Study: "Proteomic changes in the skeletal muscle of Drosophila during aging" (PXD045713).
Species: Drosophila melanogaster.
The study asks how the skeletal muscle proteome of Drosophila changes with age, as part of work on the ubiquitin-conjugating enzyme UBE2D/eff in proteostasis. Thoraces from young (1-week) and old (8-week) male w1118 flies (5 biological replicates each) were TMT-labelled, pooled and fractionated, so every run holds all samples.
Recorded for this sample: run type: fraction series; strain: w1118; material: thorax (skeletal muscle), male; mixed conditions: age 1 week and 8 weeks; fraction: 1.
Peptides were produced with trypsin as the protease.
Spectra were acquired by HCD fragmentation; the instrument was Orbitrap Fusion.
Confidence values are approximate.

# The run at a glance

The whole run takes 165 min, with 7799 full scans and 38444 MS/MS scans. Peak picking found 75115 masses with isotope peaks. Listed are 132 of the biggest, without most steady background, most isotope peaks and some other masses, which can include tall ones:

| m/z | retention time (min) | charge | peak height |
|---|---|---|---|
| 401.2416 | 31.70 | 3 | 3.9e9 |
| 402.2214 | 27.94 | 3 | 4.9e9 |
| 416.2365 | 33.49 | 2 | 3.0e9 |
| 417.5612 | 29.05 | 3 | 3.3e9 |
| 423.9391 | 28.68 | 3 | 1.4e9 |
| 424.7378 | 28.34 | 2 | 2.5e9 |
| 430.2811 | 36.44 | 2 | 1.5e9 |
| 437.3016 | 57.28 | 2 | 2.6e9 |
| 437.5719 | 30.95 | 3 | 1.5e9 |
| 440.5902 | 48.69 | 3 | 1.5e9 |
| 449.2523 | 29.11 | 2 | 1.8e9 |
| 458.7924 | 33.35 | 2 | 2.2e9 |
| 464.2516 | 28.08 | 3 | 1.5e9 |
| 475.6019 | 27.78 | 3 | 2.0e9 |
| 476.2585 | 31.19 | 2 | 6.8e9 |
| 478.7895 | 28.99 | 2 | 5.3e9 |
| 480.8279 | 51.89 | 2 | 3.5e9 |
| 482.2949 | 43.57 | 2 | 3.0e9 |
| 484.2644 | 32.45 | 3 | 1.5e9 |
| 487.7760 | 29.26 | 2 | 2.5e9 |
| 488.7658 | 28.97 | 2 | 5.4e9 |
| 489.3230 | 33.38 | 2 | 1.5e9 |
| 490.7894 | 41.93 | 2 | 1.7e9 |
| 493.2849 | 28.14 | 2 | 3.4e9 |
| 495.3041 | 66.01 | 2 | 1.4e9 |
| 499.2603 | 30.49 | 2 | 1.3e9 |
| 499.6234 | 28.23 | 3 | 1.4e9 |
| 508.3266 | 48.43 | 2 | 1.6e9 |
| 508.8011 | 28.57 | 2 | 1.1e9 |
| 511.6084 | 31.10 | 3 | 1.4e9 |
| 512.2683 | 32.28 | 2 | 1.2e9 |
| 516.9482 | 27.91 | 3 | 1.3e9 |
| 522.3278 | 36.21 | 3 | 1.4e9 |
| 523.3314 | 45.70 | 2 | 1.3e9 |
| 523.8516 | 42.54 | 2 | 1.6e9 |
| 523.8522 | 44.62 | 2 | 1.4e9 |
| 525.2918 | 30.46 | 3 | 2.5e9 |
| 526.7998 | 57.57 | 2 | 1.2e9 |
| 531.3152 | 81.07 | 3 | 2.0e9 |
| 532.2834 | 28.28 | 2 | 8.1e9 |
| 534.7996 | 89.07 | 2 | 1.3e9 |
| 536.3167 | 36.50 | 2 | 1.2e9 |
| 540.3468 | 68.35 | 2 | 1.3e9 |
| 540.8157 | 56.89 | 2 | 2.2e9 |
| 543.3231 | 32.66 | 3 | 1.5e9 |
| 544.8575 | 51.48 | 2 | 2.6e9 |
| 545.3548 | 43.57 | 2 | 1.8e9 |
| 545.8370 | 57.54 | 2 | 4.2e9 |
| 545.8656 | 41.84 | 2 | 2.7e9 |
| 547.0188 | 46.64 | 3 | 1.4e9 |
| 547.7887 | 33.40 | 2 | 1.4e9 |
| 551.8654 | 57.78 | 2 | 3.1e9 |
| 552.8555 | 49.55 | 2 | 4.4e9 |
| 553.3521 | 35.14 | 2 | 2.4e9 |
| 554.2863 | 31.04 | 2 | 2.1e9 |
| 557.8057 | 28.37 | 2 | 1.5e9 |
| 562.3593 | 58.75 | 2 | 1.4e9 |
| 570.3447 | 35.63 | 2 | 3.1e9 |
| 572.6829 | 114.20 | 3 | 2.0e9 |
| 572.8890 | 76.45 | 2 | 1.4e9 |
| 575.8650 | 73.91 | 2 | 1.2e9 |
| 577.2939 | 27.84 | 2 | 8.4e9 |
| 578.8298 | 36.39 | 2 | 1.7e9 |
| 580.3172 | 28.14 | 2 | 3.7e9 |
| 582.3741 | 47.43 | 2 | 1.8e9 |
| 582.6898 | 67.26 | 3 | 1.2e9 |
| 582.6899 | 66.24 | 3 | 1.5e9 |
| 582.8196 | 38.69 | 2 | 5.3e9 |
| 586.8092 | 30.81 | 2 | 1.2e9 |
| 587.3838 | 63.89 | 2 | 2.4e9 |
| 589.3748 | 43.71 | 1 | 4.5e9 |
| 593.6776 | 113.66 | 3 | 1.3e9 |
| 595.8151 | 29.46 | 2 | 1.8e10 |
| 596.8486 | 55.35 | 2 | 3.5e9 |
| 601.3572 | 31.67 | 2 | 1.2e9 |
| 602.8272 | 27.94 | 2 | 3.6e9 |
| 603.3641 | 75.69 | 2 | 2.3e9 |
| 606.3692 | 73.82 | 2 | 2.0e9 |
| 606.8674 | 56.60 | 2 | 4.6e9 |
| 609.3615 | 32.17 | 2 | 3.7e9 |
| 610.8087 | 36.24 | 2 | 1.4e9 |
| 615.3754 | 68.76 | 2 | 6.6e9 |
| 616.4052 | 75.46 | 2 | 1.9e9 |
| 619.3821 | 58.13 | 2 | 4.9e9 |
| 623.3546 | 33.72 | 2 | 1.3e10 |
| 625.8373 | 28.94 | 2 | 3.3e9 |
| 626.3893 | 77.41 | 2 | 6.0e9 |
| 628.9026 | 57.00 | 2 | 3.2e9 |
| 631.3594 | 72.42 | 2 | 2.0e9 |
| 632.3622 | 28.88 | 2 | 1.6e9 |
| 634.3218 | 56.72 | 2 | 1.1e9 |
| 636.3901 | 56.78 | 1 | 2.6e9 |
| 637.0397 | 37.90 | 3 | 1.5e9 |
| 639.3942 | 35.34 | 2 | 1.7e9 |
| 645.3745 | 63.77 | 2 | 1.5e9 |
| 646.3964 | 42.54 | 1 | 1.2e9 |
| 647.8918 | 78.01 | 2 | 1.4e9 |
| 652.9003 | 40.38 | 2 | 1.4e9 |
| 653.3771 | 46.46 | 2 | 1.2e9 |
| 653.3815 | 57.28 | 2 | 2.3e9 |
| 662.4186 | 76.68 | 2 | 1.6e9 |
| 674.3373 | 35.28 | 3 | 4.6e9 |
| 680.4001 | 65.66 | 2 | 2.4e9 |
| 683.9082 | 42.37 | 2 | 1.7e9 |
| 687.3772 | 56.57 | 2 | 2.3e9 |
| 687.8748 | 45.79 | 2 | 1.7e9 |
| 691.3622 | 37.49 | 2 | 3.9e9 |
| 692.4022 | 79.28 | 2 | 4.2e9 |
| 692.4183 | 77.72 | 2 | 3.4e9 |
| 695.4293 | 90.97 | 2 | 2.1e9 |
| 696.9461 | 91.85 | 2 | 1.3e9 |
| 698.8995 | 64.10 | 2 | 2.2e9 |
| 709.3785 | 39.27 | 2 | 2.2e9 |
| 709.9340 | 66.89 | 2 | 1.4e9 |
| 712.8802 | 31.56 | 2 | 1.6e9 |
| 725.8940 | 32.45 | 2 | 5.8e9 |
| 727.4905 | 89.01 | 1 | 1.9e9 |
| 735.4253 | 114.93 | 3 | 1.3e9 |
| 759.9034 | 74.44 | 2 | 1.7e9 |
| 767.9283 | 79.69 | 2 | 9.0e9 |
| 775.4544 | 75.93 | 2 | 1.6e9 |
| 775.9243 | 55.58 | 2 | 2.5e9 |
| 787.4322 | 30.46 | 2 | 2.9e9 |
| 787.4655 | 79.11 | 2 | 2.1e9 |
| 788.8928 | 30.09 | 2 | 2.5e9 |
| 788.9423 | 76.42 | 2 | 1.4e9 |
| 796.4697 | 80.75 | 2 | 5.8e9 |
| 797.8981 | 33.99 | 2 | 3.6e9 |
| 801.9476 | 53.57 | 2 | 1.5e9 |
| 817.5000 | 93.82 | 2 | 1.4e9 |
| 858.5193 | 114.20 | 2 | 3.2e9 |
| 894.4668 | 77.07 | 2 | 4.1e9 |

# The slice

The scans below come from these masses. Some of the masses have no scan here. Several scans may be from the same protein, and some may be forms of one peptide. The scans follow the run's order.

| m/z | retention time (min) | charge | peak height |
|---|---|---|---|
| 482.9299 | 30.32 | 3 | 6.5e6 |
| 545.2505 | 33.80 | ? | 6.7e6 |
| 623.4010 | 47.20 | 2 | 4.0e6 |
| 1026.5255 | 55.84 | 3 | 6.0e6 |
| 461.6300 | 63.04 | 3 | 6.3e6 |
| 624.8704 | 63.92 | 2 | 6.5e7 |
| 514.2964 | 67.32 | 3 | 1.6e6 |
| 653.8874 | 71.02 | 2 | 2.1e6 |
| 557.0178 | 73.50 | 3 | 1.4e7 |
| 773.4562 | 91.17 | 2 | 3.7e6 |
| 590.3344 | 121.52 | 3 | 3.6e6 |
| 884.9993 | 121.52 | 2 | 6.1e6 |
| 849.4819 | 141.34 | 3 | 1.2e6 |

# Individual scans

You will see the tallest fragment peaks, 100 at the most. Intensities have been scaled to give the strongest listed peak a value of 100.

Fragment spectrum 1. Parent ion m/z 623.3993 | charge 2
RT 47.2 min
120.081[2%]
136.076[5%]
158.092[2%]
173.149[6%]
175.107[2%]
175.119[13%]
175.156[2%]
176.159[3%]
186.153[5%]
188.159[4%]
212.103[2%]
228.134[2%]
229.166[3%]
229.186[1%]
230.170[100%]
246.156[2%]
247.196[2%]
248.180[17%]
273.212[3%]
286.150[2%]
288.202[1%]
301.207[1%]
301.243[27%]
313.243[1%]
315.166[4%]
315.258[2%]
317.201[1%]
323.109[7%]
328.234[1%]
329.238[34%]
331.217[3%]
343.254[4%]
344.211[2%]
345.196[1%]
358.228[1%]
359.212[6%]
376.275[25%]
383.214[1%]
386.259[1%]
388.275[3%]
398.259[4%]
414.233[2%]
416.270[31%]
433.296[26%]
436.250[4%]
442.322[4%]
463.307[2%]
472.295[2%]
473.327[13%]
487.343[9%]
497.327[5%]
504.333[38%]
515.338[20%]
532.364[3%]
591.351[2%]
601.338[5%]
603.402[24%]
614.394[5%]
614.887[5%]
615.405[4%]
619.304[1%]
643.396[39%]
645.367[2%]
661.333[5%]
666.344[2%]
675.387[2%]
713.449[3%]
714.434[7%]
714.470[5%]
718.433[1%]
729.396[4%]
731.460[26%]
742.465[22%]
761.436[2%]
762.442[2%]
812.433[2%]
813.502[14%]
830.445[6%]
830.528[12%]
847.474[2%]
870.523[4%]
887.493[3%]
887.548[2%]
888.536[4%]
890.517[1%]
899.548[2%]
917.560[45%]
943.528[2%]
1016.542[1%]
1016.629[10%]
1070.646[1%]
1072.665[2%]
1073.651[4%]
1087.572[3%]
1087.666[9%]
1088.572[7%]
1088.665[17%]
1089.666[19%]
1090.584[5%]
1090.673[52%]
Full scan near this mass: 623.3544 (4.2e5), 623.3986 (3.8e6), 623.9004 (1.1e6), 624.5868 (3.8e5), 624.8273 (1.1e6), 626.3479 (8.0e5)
Possible sequences:
- [+229.1629]-VSVQVAGK[+229.1629] (almost certain, 99%)
From: GH20109p (Dmel\CG8560, Q961J8)
Marked peaks: 376.275 y1; 433.296 y2; 504.333 y3; 603.402 y4; 731.460 y5; 830.528 y6; 917.560 y7; 329.238 b1; 416.270 b2; 515.338 b3; 643.396 b4; 742.465 b5; 813.502 b6; 870.523 b7; 714.434 y5-NH3; 899.548 y7-H2O; 398.259 b2-H2O; 497.327 b3-H2O; 301.243 a1; 388.275 a2; 487.343 a3; 615.405 a4; 714.470 a5; 614.394 precursor-H2O(2+); 614.887 precursor-NH3(2+); 228.134 internal VQ; 315.166 internal SVQ; 414.233 internal SVQV; 230.170 tag ion

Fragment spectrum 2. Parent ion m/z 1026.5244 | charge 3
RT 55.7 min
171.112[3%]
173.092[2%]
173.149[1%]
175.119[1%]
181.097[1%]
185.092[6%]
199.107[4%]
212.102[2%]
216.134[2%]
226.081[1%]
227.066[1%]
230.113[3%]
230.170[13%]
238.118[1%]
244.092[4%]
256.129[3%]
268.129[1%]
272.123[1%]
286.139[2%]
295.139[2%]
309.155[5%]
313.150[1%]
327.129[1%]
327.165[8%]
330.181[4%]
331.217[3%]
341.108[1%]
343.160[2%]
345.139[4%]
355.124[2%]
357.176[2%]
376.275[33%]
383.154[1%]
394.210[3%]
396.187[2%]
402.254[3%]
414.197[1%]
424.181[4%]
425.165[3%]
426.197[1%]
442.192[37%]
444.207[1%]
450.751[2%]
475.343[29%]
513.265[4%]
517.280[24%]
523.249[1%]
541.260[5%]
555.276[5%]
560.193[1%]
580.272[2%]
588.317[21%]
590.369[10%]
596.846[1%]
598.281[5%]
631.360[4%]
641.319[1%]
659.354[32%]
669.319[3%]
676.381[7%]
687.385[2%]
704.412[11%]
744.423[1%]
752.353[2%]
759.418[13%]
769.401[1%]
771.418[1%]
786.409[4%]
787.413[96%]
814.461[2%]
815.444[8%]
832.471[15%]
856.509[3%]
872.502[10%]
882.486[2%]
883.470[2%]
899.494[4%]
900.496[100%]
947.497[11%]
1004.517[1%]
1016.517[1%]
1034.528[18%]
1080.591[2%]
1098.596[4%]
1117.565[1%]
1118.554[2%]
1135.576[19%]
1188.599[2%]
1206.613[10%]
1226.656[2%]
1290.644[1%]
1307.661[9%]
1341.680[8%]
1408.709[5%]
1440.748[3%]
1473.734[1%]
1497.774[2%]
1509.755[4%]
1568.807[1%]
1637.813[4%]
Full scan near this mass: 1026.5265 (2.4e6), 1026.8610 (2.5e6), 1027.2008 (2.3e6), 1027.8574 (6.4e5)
Possible sequences:
- [+229.1629]-TADAAQLPTQDVGATTTATSDQNDVK[+229.1629] (almost certain, 99%)
From: Uncharacterized protein, isoform A (Dmel\CG8034, Q9VWJ1)
Marked peaks: 376.275 y1; 475.343 y2; 590.369 y3; 704.412 y4; 832.471 y5; 947.497 y6; 1034.528 y7; 1135.576 y8; 1206.613 y9; 1307.661 y10; 1408.709 y11; 1509.755 y12; 1637.813 y14; 331.217 b1; 402.254 b2; 517.280 b3; 588.317 b4; 659.354 b5; 787.413 b6; 900.496 b7; 1098.596 b9; 1226.656 b10; 1341.680 b11; 1440.748 b12; 1497.774 b13; 1568.807 b14; 687.385 y4-NH3; 814.461 y5-H2O; 815.444 y5-NH3; 1016.517 y7-H2O; 1117.565 y8-H2O; 1118.554 y8-NH3; 1188.599 y9-H2O; 1290.644 y10-NH3; 769.401 b6-H2O; 882.486 b7-H2O; 883.470 b7-NH3; 1080.591 b9-H2O; 631.360 a5; 759.418 a6; 872.502 a7; 171.112 internal PT-CO; 173.092 internal AT; 181.097 internal PT-H2O; 199.107 internal PT; 212.102 internal TQ-H2O; 230.113 internal TQ; 244.092 internal QD; 272.123 internal DVG; 309.155 internal PTQ-H2O; 327.129 internal TQD-H2O; 327.165 internal PTQ; 343.160 internal QDV; 345.139 internal TQD; 442.192 internal PTQD; 444.207 internal TQDV; 541.260 internal PTQDV; 598.281 internal PTQDVG; 230.170 tag ion

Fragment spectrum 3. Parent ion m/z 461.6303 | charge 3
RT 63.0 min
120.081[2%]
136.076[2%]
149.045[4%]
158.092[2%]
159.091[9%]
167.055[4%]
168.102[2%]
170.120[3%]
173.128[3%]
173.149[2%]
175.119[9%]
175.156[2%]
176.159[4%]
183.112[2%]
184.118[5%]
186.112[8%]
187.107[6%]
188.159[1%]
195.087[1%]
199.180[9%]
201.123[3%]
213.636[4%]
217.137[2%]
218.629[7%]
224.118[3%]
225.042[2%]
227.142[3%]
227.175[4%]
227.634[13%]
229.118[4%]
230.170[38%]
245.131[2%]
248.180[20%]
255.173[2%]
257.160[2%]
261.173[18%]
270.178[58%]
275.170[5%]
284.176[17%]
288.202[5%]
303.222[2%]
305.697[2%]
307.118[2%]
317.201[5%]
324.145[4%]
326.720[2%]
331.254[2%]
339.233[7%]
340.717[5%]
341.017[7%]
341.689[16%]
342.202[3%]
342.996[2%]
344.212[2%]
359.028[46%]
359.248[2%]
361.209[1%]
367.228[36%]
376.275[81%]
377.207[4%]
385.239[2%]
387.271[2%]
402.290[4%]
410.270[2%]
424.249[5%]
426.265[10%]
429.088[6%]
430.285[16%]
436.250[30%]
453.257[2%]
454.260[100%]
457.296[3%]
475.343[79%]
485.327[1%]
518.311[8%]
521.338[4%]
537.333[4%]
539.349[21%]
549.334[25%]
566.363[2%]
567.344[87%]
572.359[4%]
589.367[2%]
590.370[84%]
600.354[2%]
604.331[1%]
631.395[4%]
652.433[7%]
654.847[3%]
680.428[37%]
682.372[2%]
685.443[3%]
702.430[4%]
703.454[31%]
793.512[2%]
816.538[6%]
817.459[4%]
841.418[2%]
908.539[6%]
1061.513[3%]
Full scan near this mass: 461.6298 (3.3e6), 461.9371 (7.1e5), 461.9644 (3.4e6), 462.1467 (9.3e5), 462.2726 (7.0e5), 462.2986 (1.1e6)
Possible sequences:
- [+229.1629]-HSILLDVK[+229.1629] (almost certain, 99%)
From: Nucleoporin Nup188 (Nup188, A0A0B4K859)
Marked peaks: 376.275 y1; 475.343 y2; 590.370 y3; 703.454 y4; 816.538 y5; 367.228 b1; 184.118 b1(2+); 454.260 b2; 227.634 b2(2+); 567.344 b3; 284.176 b3(2+); 680.428 b4; 340.717 b4(2+); 793.512 b5; 908.539 b6; 359.248 y1-NH3; 572.359 y3-H2O; 685.443 y4-H2O; 436.250 b2-H2O; 218.629 b2-H2O(2+); 549.334 b3-H2O; 275.170 b3-H2O(2+); 339.233 a1; 426.265 a2; 539.349 a3; 652.433 a4; 173.128 internal SI-CO; 183.112 internal SI-H2O; 199.180 internal IL-CO; 201.123 internal SI; 227.175 internal IL; 229.118 internal LD; 342.202 internal LLD; 230.170 tag ion

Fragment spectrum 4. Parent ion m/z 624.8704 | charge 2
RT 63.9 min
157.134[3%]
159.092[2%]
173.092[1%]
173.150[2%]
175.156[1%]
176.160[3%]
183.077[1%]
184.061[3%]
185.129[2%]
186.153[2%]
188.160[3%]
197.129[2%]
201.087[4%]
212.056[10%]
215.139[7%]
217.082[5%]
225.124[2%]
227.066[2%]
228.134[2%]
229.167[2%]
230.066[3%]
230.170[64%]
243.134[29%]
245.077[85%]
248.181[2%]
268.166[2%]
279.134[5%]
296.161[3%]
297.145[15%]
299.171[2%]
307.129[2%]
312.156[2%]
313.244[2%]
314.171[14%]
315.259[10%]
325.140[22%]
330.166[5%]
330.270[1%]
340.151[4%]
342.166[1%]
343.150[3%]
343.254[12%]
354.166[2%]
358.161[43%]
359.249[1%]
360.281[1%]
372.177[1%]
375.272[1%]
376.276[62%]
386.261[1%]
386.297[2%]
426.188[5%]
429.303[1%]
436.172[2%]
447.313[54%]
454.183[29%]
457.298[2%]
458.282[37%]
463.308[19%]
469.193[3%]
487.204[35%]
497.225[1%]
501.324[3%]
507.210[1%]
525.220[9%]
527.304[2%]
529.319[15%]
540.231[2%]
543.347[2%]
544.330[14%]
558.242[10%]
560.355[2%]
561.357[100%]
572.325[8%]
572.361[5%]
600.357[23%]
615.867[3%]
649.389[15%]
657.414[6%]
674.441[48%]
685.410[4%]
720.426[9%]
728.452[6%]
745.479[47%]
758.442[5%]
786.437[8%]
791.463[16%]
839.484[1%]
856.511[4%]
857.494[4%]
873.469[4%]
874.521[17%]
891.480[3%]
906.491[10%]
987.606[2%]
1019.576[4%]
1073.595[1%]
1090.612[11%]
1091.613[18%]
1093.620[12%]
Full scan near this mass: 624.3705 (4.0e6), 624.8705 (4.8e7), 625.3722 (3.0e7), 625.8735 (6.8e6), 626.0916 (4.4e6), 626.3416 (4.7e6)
Possible sequences:
- [+229.1629]-LDAAWSK[+229.1629] (almost certain, 99%)
From: Pyridoxal phosphate homeostasis protein (Dmel\CG1983, Q9VA97)
Marked peaks: 376.276 y1; 463.308 y2; 649.389 y3; 720.426 y4; 791.463 y5; 906.491 y6; 343.254 b1; 458.282 b2; 529.319 b3; 600.357 b4; 786.437 b5; 873.469 b6; 359.249 y1-NH3; 315.259 a1; 501.324 a3; 572.361 a4; 758.442 a5; 615.867 precursor-H2O(2+); 159.092 W immonium; 230.170 tag ion

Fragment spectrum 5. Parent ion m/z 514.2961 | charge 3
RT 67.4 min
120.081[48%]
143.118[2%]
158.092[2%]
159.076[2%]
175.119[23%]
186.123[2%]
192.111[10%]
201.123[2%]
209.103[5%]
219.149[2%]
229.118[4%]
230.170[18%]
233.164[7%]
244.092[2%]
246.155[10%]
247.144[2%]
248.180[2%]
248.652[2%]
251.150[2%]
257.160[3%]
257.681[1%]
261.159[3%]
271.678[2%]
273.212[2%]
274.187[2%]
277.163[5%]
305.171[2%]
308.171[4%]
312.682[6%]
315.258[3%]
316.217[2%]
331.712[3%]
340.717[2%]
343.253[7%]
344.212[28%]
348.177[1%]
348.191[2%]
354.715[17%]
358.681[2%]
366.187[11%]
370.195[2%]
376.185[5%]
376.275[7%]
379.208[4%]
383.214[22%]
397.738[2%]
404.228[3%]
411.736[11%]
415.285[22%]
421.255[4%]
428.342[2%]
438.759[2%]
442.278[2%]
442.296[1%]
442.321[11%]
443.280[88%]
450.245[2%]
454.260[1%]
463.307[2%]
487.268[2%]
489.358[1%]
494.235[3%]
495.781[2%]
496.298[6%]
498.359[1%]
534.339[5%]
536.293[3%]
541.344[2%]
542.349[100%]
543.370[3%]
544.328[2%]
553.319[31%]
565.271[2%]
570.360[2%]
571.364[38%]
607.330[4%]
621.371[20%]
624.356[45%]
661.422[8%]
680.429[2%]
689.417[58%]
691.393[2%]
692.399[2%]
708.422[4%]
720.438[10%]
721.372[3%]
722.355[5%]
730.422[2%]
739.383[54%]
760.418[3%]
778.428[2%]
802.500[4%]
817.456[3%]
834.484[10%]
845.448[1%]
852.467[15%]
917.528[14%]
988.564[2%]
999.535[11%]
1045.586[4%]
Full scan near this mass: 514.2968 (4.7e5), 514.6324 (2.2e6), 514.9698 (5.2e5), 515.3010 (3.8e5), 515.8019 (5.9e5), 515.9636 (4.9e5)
Possible sequences:
- [+229.1629]-NVVFLDAGIHAR (almost certain, 99%)
From: GH20109p (Dmel\CG8560, Q961J8)
Marked peaks: 175.119 y1; 246.155 y2; 383.214 y3; 192.111 y3(2+); 496.298 y4; 248.652 y4(2+); 553.319 y5; 277.163 y5(2+); 624.356 y6; 312.682 y6(2+); 739.383 y7; 370.195 y7(2+); 852.467 y8; 999.535 y9; 344.212 b1; 443.280 b2; 542.349 b3; 689.417 b4; 802.500 b5; 917.528 b6; 988.564 b7; 1045.586 b8; 158.092 y1-NH3; 366.187 y3-NH3; 536.293 y5-NH3; 607.330 y6-NH3; 721.372 y7-H2O; 722.355 y7-NH3; 316.217 a1; 415.285 a2; 661.422 a4; 201.123 internal LD-CO; 209.103 internal HA; 219.149 internal VF-CO; 229.118 internal LD; 233.164 internal FL-CO; 244.092 internal DAG; 247.144 internal VF; 251.150 internal IH; 261.159 internal FL; 308.171 internal GIH; 376.185 internal FLD; 379.208 internal AGIH; 120.081 F immonium; 230.170 tag ion

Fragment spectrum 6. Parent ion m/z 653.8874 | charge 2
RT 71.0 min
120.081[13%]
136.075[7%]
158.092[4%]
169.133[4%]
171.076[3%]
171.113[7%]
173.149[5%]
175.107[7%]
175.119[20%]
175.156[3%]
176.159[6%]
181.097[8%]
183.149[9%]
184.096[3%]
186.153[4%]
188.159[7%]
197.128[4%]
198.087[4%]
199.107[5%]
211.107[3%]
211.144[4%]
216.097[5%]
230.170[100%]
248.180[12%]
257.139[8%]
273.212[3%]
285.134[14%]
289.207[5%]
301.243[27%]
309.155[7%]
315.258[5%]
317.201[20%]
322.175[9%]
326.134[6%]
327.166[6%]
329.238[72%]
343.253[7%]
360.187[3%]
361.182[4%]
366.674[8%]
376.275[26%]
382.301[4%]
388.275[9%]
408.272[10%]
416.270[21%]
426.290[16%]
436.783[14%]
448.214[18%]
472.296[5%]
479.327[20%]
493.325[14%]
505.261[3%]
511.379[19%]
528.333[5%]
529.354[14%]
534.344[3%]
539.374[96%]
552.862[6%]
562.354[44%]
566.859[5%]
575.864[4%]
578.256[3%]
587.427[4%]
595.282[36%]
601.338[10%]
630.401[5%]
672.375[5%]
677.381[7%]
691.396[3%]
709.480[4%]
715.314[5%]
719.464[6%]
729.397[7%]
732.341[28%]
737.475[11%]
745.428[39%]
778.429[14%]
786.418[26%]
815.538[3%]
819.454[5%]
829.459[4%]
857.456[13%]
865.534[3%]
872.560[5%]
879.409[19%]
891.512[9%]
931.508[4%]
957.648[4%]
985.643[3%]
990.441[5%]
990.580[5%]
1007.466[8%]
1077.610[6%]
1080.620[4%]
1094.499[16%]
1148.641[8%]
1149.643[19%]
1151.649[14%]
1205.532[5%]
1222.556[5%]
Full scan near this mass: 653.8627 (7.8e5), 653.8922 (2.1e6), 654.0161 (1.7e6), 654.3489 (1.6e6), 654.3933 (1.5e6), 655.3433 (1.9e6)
Possible sequences:
- [+229.1629]-SVITDWK[+229.1629] (highly likely, 90%)
From: Nucleoporin Nup188 (Nup188, A0A0B4K859)
Marked peaks: 376.275 y1; 562.354 y2; 677.381 y3; 778.429 y4; 891.512 y5; 990.580 y6; 317.201 b1; 416.270 b2; 529.354 b3; 630.401 b4; 745.428 b5; 931.508 b6; 289.207 a1; 388.275 a2; 230.170 tag ion
Likely co-fragmented peptide: [+229.1629]-VPIPTQSQFHFSGER, charge 3, m/z 653.68; its peaks: 175.119 y1; 361.182 y3; 426.290 b2; 448.214 y4; 539.374 b3; 595.282 y5; 732.341 y6; 737.475 b5; 865.534 b6; 879.409 y7; 1007.466 y8; 1080.620 b8; 1094.499 y9; 1222.556 y10

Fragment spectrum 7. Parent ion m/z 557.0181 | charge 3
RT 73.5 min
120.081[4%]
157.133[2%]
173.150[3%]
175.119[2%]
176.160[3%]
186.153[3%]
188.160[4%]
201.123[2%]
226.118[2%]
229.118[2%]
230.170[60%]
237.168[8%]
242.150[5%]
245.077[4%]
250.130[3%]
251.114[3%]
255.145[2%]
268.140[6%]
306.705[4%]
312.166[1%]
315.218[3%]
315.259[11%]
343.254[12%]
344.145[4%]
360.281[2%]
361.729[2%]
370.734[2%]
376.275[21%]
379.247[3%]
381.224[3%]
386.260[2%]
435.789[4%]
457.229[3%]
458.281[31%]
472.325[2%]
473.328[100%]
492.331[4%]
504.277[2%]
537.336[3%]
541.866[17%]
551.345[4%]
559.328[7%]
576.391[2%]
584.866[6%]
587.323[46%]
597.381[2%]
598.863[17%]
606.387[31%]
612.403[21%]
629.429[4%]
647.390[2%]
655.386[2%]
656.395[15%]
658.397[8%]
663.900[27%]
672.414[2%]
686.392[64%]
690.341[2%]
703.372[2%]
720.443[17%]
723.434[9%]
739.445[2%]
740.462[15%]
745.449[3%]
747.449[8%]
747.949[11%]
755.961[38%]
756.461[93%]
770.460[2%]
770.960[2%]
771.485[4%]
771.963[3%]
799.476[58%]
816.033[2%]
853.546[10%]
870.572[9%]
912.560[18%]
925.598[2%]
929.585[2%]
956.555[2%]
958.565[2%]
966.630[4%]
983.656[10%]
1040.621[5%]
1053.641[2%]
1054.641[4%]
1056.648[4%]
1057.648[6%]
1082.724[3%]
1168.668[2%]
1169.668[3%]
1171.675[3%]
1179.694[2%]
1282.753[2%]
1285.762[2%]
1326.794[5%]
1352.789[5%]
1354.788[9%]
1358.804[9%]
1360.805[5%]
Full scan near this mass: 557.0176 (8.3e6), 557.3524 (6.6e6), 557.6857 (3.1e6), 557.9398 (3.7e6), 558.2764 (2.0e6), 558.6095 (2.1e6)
Possible sequences:
- [+229.1629]-IDEVLLQRPK[+229.1629] (almost certain, 99%)
From: Pyridoxal phosphate homeostasis protein (Dmel\CG1983, Q9VA97)
Marked peaks: 376.275 y1; 473.328 y2; 237.168 y2(2+); 629.429 y3; 315.218 y3(2+); 379.247 y4(2+); 870.572 y5; 435.789 y5(2+); 983.656 y6; 492.331 y6(2+); 1082.724 y7; 541.866 y7(2+); 606.387 y8(2+); 1326.794 y9; 663.900 y9(2+); 343.254 b1; 458.281 b2; 587.323 b3; 686.392 b4; 799.476 b5; 912.560 b6; 1040.621 b7; 598.863 b8(2+); 647.390 b9(2+); 612.403 y3-NH3; 306.705 y3-NH3(2+); 740.462 y4-NH3; 370.734 y4-NH3(2+); 853.546 y5-NH3; 966.630 y6-NH3; 597.381 y8-H2O(2+); 655.386 y9-NH3(2+); 1179.694 b8-NH3; 315.259 a1; 559.328 a3; 658.397 a4; 771.485 a5; 551.345 precursor-NH3(3+); 201.123 internal EV-CO; 229.118 internal EV; 242.150 internal LQ; 245.077 internal DE; 344.145 internal DEV; 457.229 internal DEVL; 230.170 tag ion

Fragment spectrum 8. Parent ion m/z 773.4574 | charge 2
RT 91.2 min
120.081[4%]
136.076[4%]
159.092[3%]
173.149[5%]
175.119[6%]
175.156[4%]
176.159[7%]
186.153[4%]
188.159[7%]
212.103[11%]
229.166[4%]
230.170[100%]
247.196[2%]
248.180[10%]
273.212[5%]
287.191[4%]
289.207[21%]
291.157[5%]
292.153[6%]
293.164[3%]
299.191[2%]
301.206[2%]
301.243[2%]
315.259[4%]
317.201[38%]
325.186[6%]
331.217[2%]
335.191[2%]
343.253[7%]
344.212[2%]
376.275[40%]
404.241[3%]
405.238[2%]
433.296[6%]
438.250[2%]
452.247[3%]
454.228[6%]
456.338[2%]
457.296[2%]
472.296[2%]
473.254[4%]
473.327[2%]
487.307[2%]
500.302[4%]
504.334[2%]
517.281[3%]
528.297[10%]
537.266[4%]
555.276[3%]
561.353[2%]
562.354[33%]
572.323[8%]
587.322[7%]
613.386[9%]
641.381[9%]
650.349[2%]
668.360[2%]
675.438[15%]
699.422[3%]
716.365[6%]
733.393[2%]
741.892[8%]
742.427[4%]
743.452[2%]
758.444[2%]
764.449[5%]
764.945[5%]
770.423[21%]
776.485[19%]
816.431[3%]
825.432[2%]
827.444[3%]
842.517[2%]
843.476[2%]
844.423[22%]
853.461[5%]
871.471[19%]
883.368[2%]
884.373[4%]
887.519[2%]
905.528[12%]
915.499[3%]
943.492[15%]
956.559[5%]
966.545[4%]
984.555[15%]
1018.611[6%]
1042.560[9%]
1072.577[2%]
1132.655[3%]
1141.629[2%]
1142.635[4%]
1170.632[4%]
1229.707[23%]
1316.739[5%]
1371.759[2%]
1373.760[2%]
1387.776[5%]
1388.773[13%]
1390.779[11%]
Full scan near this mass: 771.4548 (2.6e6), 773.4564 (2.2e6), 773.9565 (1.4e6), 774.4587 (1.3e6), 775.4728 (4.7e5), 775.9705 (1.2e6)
Possible sequences:
- [+229.1629]-SPNLETLWK[+229.1629] (almost certain, 99%)
From: Nucleoporin Nup188 (Nup188, A0A0B4K859)
Marked peaks: 376.275 y1; 562.354 y2; 675.438 y3; 776.485 y4; 905.528 y5; 1018.611 y6; 1132.655 y7; 1229.707 y8; 317.201 b1; 528.297 b3; 641.381 b4; 770.423 b5; 871.471 b6; 984.555 b7; 1170.632 b8; 887.519 y5-H2O; 853.461 b6-H2O; 966.545 b7-H2O; 289.207 a1; 500.302 a3; 613.386 a4; 742.427 a5; 843.476 a6; 956.559 a7; 1142.635 a8; 764.449 precursor-H2O(2+); 764.945 precursor-NH3(2+); 212.103 internal PN; 325.186 internal PNL; 454.228 internal PNLE; 555.276 internal PNLET; 668.360 internal PNLETL; 159.092 W immonium; 230.170 tag ion

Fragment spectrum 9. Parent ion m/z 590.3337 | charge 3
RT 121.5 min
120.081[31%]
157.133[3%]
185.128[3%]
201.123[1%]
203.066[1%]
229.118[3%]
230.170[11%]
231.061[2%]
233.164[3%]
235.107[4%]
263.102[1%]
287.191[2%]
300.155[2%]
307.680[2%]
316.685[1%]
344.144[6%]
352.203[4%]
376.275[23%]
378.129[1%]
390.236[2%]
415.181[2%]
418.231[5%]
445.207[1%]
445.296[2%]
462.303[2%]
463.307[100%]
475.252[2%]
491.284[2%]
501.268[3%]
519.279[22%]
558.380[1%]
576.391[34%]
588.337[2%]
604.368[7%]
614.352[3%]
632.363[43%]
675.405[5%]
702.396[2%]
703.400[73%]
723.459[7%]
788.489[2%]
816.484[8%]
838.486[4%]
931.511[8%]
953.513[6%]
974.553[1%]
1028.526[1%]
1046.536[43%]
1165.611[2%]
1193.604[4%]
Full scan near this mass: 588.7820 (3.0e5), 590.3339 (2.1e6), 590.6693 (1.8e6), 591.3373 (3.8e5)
Possible sequences:
- [+229.1629]-GMTLAIDDFISK[+229.1629] (almost certain, 99%)
From: GH15472p (Slc25A46a, Q9VXK8)
Marked peaks: 376.275 y1; 463.307 y2; 576.391 y3; 723.459 y4; 838.486 y5; 953.513 y6; 287.191 b1; 418.231 b2; 519.279 b3; 632.363 b4; 703.400 b5; 816.484 b6; 931.511 b7; 1046.536 b8; 1193.604 b9; 445.296 y2-H2O; 558.380 y3-H2O; 501.268 b3-H2O; 614.352 b4-H2O; 1028.526 b8-H2O; 390.236 a2; 491.284 a3; 604.368 a4; 675.405 a5; 788.489 a6; 1165.611 a9; 157.133 internal LA-CO; 185.128 internal LA; 201.123 internal IS; 203.066 internal DD-CO; 229.118 internal ID; 231.061 internal DD; 235.107 internal DF-CO; 263.102 internal DF; 300.155 internal AID; 344.144 internal IDD; 378.129 internal DDF; 415.181 internal AIDD; 120.081 F immonium; 230.170 tag ion

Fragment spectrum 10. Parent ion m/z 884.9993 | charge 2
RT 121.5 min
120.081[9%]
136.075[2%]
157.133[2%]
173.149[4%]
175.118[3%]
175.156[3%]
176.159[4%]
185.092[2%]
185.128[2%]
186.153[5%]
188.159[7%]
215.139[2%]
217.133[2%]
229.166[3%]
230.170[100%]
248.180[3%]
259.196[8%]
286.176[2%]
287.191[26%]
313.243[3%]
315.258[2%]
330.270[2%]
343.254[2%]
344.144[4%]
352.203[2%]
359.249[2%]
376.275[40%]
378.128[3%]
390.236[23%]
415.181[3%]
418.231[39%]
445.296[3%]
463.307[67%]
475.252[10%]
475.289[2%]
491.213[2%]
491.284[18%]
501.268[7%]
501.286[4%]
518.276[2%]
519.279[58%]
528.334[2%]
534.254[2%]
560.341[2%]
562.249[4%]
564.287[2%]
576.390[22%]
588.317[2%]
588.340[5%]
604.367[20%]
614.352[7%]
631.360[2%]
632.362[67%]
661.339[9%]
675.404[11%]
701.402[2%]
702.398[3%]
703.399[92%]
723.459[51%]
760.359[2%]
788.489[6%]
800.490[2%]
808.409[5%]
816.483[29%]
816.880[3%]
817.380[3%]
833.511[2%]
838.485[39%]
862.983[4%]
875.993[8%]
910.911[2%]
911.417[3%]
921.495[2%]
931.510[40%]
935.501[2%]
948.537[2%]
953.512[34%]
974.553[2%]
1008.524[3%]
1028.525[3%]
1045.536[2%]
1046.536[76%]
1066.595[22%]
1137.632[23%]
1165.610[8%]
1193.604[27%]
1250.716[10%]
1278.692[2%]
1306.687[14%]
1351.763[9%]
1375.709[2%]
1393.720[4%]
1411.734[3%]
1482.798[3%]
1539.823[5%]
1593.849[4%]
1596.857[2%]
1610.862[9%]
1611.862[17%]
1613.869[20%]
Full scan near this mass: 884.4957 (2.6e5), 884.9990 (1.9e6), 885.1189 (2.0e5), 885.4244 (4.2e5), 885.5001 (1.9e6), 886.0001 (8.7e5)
Same neutral mass as scan 9, at another charge and at about the same time. Recurring here: that scan's b8, b9, y1, y2, y3, y4, y5 and y6.
Possible sequences:
- [+229.1629]-GMTLAIDDFISK[+229.1629] (almost certain, 99%)
From: GH15472p (Slc25A46a, Q9VXK8)
Marked peaks: 376.275 y1; 463.307 y2; 576.390 y3; 723.459 y4; 838.485 y5; 953.512 y6; 1066.595 y7; 1137.632 y8; 1250.716 y9; 1351.763 y10; 1482.798 y11; 287.191 b1; 418.231 b2; 519.279 b3; 632.362 b4; 703.399 b5; 816.483 b6; 931.510 b7; 1046.536 b8; 1193.604 b9; 1306.687 b10; 1393.720 b11; 359.249 y1-NH3; 445.296 y2-H2O; 935.501 y6-H2O; 501.268 b3-H2O; 614.352 b4-H2O; 1028.525 b8-H2O; 1375.709 b11-H2O; 259.196 a1; 390.236 a2; 491.284 a3; 604.367 a4; 675.404 a5; 788.489 a6; 1165.610 a9; 1278.692 a10; 875.993 precursor-H2O(2+); 157.133 internal LA-CO; 185.128 internal LA; 215.139 internal TL; 286.176 internal TLA; 344.144 internal IDD; 378.128 internal DDF; 415.181 internal AIDD; 491.213 internal IDDF; 120.081 F immonium; 230.170 tag ion

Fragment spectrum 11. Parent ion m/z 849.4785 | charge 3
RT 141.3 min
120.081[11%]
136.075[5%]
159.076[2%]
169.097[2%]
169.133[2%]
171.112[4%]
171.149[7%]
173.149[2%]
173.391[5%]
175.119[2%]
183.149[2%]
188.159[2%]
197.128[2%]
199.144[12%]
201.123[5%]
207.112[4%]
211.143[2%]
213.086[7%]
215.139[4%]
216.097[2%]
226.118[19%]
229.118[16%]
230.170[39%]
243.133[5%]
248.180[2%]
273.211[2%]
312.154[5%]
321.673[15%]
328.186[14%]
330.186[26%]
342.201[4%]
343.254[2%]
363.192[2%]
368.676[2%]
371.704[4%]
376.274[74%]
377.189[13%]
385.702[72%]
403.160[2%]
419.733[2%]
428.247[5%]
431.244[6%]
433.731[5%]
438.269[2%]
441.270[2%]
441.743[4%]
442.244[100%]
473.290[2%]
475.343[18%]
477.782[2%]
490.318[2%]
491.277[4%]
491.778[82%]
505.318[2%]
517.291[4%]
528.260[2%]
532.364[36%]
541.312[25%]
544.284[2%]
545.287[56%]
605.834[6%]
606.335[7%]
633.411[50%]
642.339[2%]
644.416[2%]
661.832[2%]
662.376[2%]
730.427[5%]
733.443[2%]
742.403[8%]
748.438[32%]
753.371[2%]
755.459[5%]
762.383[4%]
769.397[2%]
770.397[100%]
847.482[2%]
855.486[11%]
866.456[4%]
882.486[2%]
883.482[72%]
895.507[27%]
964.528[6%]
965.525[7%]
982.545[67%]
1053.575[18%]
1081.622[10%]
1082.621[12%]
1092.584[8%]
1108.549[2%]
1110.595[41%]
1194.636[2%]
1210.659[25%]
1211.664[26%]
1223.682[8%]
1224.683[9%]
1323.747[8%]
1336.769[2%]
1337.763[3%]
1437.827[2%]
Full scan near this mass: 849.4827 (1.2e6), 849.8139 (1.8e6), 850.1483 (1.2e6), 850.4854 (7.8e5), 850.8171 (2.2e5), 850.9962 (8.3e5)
Possible sequences:
- [+229.1629]-SNNPQIVVELIGASFDTGVK[+229.1629] (almost certain, 99%)
From: 1-phosphatidylinositol 4,5-bisphosphate phosphodiesterase gamma (sl, Q9VXH3)
Marked peaks: 376.274 y1; 475.343 y2; 532.364 y3; 633.411 y4; 748.438 y5; 895.507 y6; 491.778 y7(2+); 1053.575 y8; 1110.595 y9; 1223.682 y10; 1336.769 y11; 431.244 b2; 545.287 b3; 642.339 b4; 770.397 b5; 883.482 b6; 982.545 b7; 1081.622 b8; 1210.659 b9; 1323.747 b10; 730.427 y5-H2O; 1092.584 y9-H2O; 528.260 b3-NH3; 753.371 b5-NH3; 866.456 b6-NH3; 965.525 b7-NH3; 517.291 a3; 742.403 a5; 855.486 a6; 159.076 internal AS; 171.112 internal IG; 171.149 internal VV-CO; 199.144 internal VV; 201.123 internal VE-CO; 215.139 internal EL-CO; 216.097 internal GAS; 226.118 internal PQ; 229.118 internal VE; 243.133 internal EL; 328.186 internal VVE; 342.201 internal VEL; 438.269 internal PQIV; 441.270 internal IVVE; 120.081 F immonium; 230.170 tag ion; 1082.621 b8+i; 1211.664 b9+i; 1224.683 y10+i

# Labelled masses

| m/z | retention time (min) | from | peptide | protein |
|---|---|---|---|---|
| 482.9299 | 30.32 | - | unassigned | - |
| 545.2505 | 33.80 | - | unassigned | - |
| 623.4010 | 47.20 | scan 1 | [+229.1629]-VSVQVAGK[+229.1629] | GH20109p (Q961J8) |
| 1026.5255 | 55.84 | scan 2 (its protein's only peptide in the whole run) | [+229.1629]-TADAAQLPTQDVGATTTATSDQNDVK[+229.1629] | Uncharacterized protein, isoform A (Q9VWJ1) (rests on one peptide) |
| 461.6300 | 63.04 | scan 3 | [+229.1629]-HSILLDVK[+229.1629] | Nup188 |
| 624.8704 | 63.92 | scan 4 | [+229.1629]-LDAAWSK[+229.1629] | Pyridoxal phosphate homeostasis protein (Q9VA97) |
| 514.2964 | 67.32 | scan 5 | [+229.1629]-NVVFLDAGIHAR | GH20109p (Q961J8) |
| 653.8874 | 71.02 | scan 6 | [+229.1629]-SVITDWK[+229.1629] | Nup188 |
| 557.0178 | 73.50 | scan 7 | [+229.1629]-IDEVLLQRPK[+229.1629] | Pyridoxal phosphate homeostasis protein (Q9VA97) |
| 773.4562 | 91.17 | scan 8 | [+229.1629]-SPNLETLWK[+229.1629] | Nup188 |
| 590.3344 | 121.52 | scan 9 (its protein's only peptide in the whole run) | [+229.1629]-GMTLAIDDFISK[+229.1629] | Slc25A46a (rests on one peptide) |
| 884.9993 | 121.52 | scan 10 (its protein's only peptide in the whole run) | [+229.1629]-GMTLAIDDFISK[+229.1629] | Slc25A46a (rests on one peptide) |
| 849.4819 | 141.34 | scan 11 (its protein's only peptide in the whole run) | [+229.1629]-SNNPQIVVELIGASFDTGVK[+229.1629] | 1-phosphatidylinositol 4,5-bisphosphate phosphodiesterase gamma (Q9VXH3) (rests on one peptide) |

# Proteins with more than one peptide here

- Scans 1 and 5: 2 peptides of GH20109p (Dmel\CG8560, Q961J8). These scans cover residues 144-151 and 173-184 of its 418 residues.
- Scans 3, 6 and 8: 3 peptides of Nucleoporin Nup188 (Nup188, A0A0B4K859). These scans cover residues 7-13, 1555-1562 and 1679-1687 of its 1866 residues.
- Scans 4 and 7: 2 peptides of Pyridoxal phosphate homeostasis protein (Dmel\CG1983, Q9VA97). These scans cover residues 22-31 and 124-130 of its 254 residues.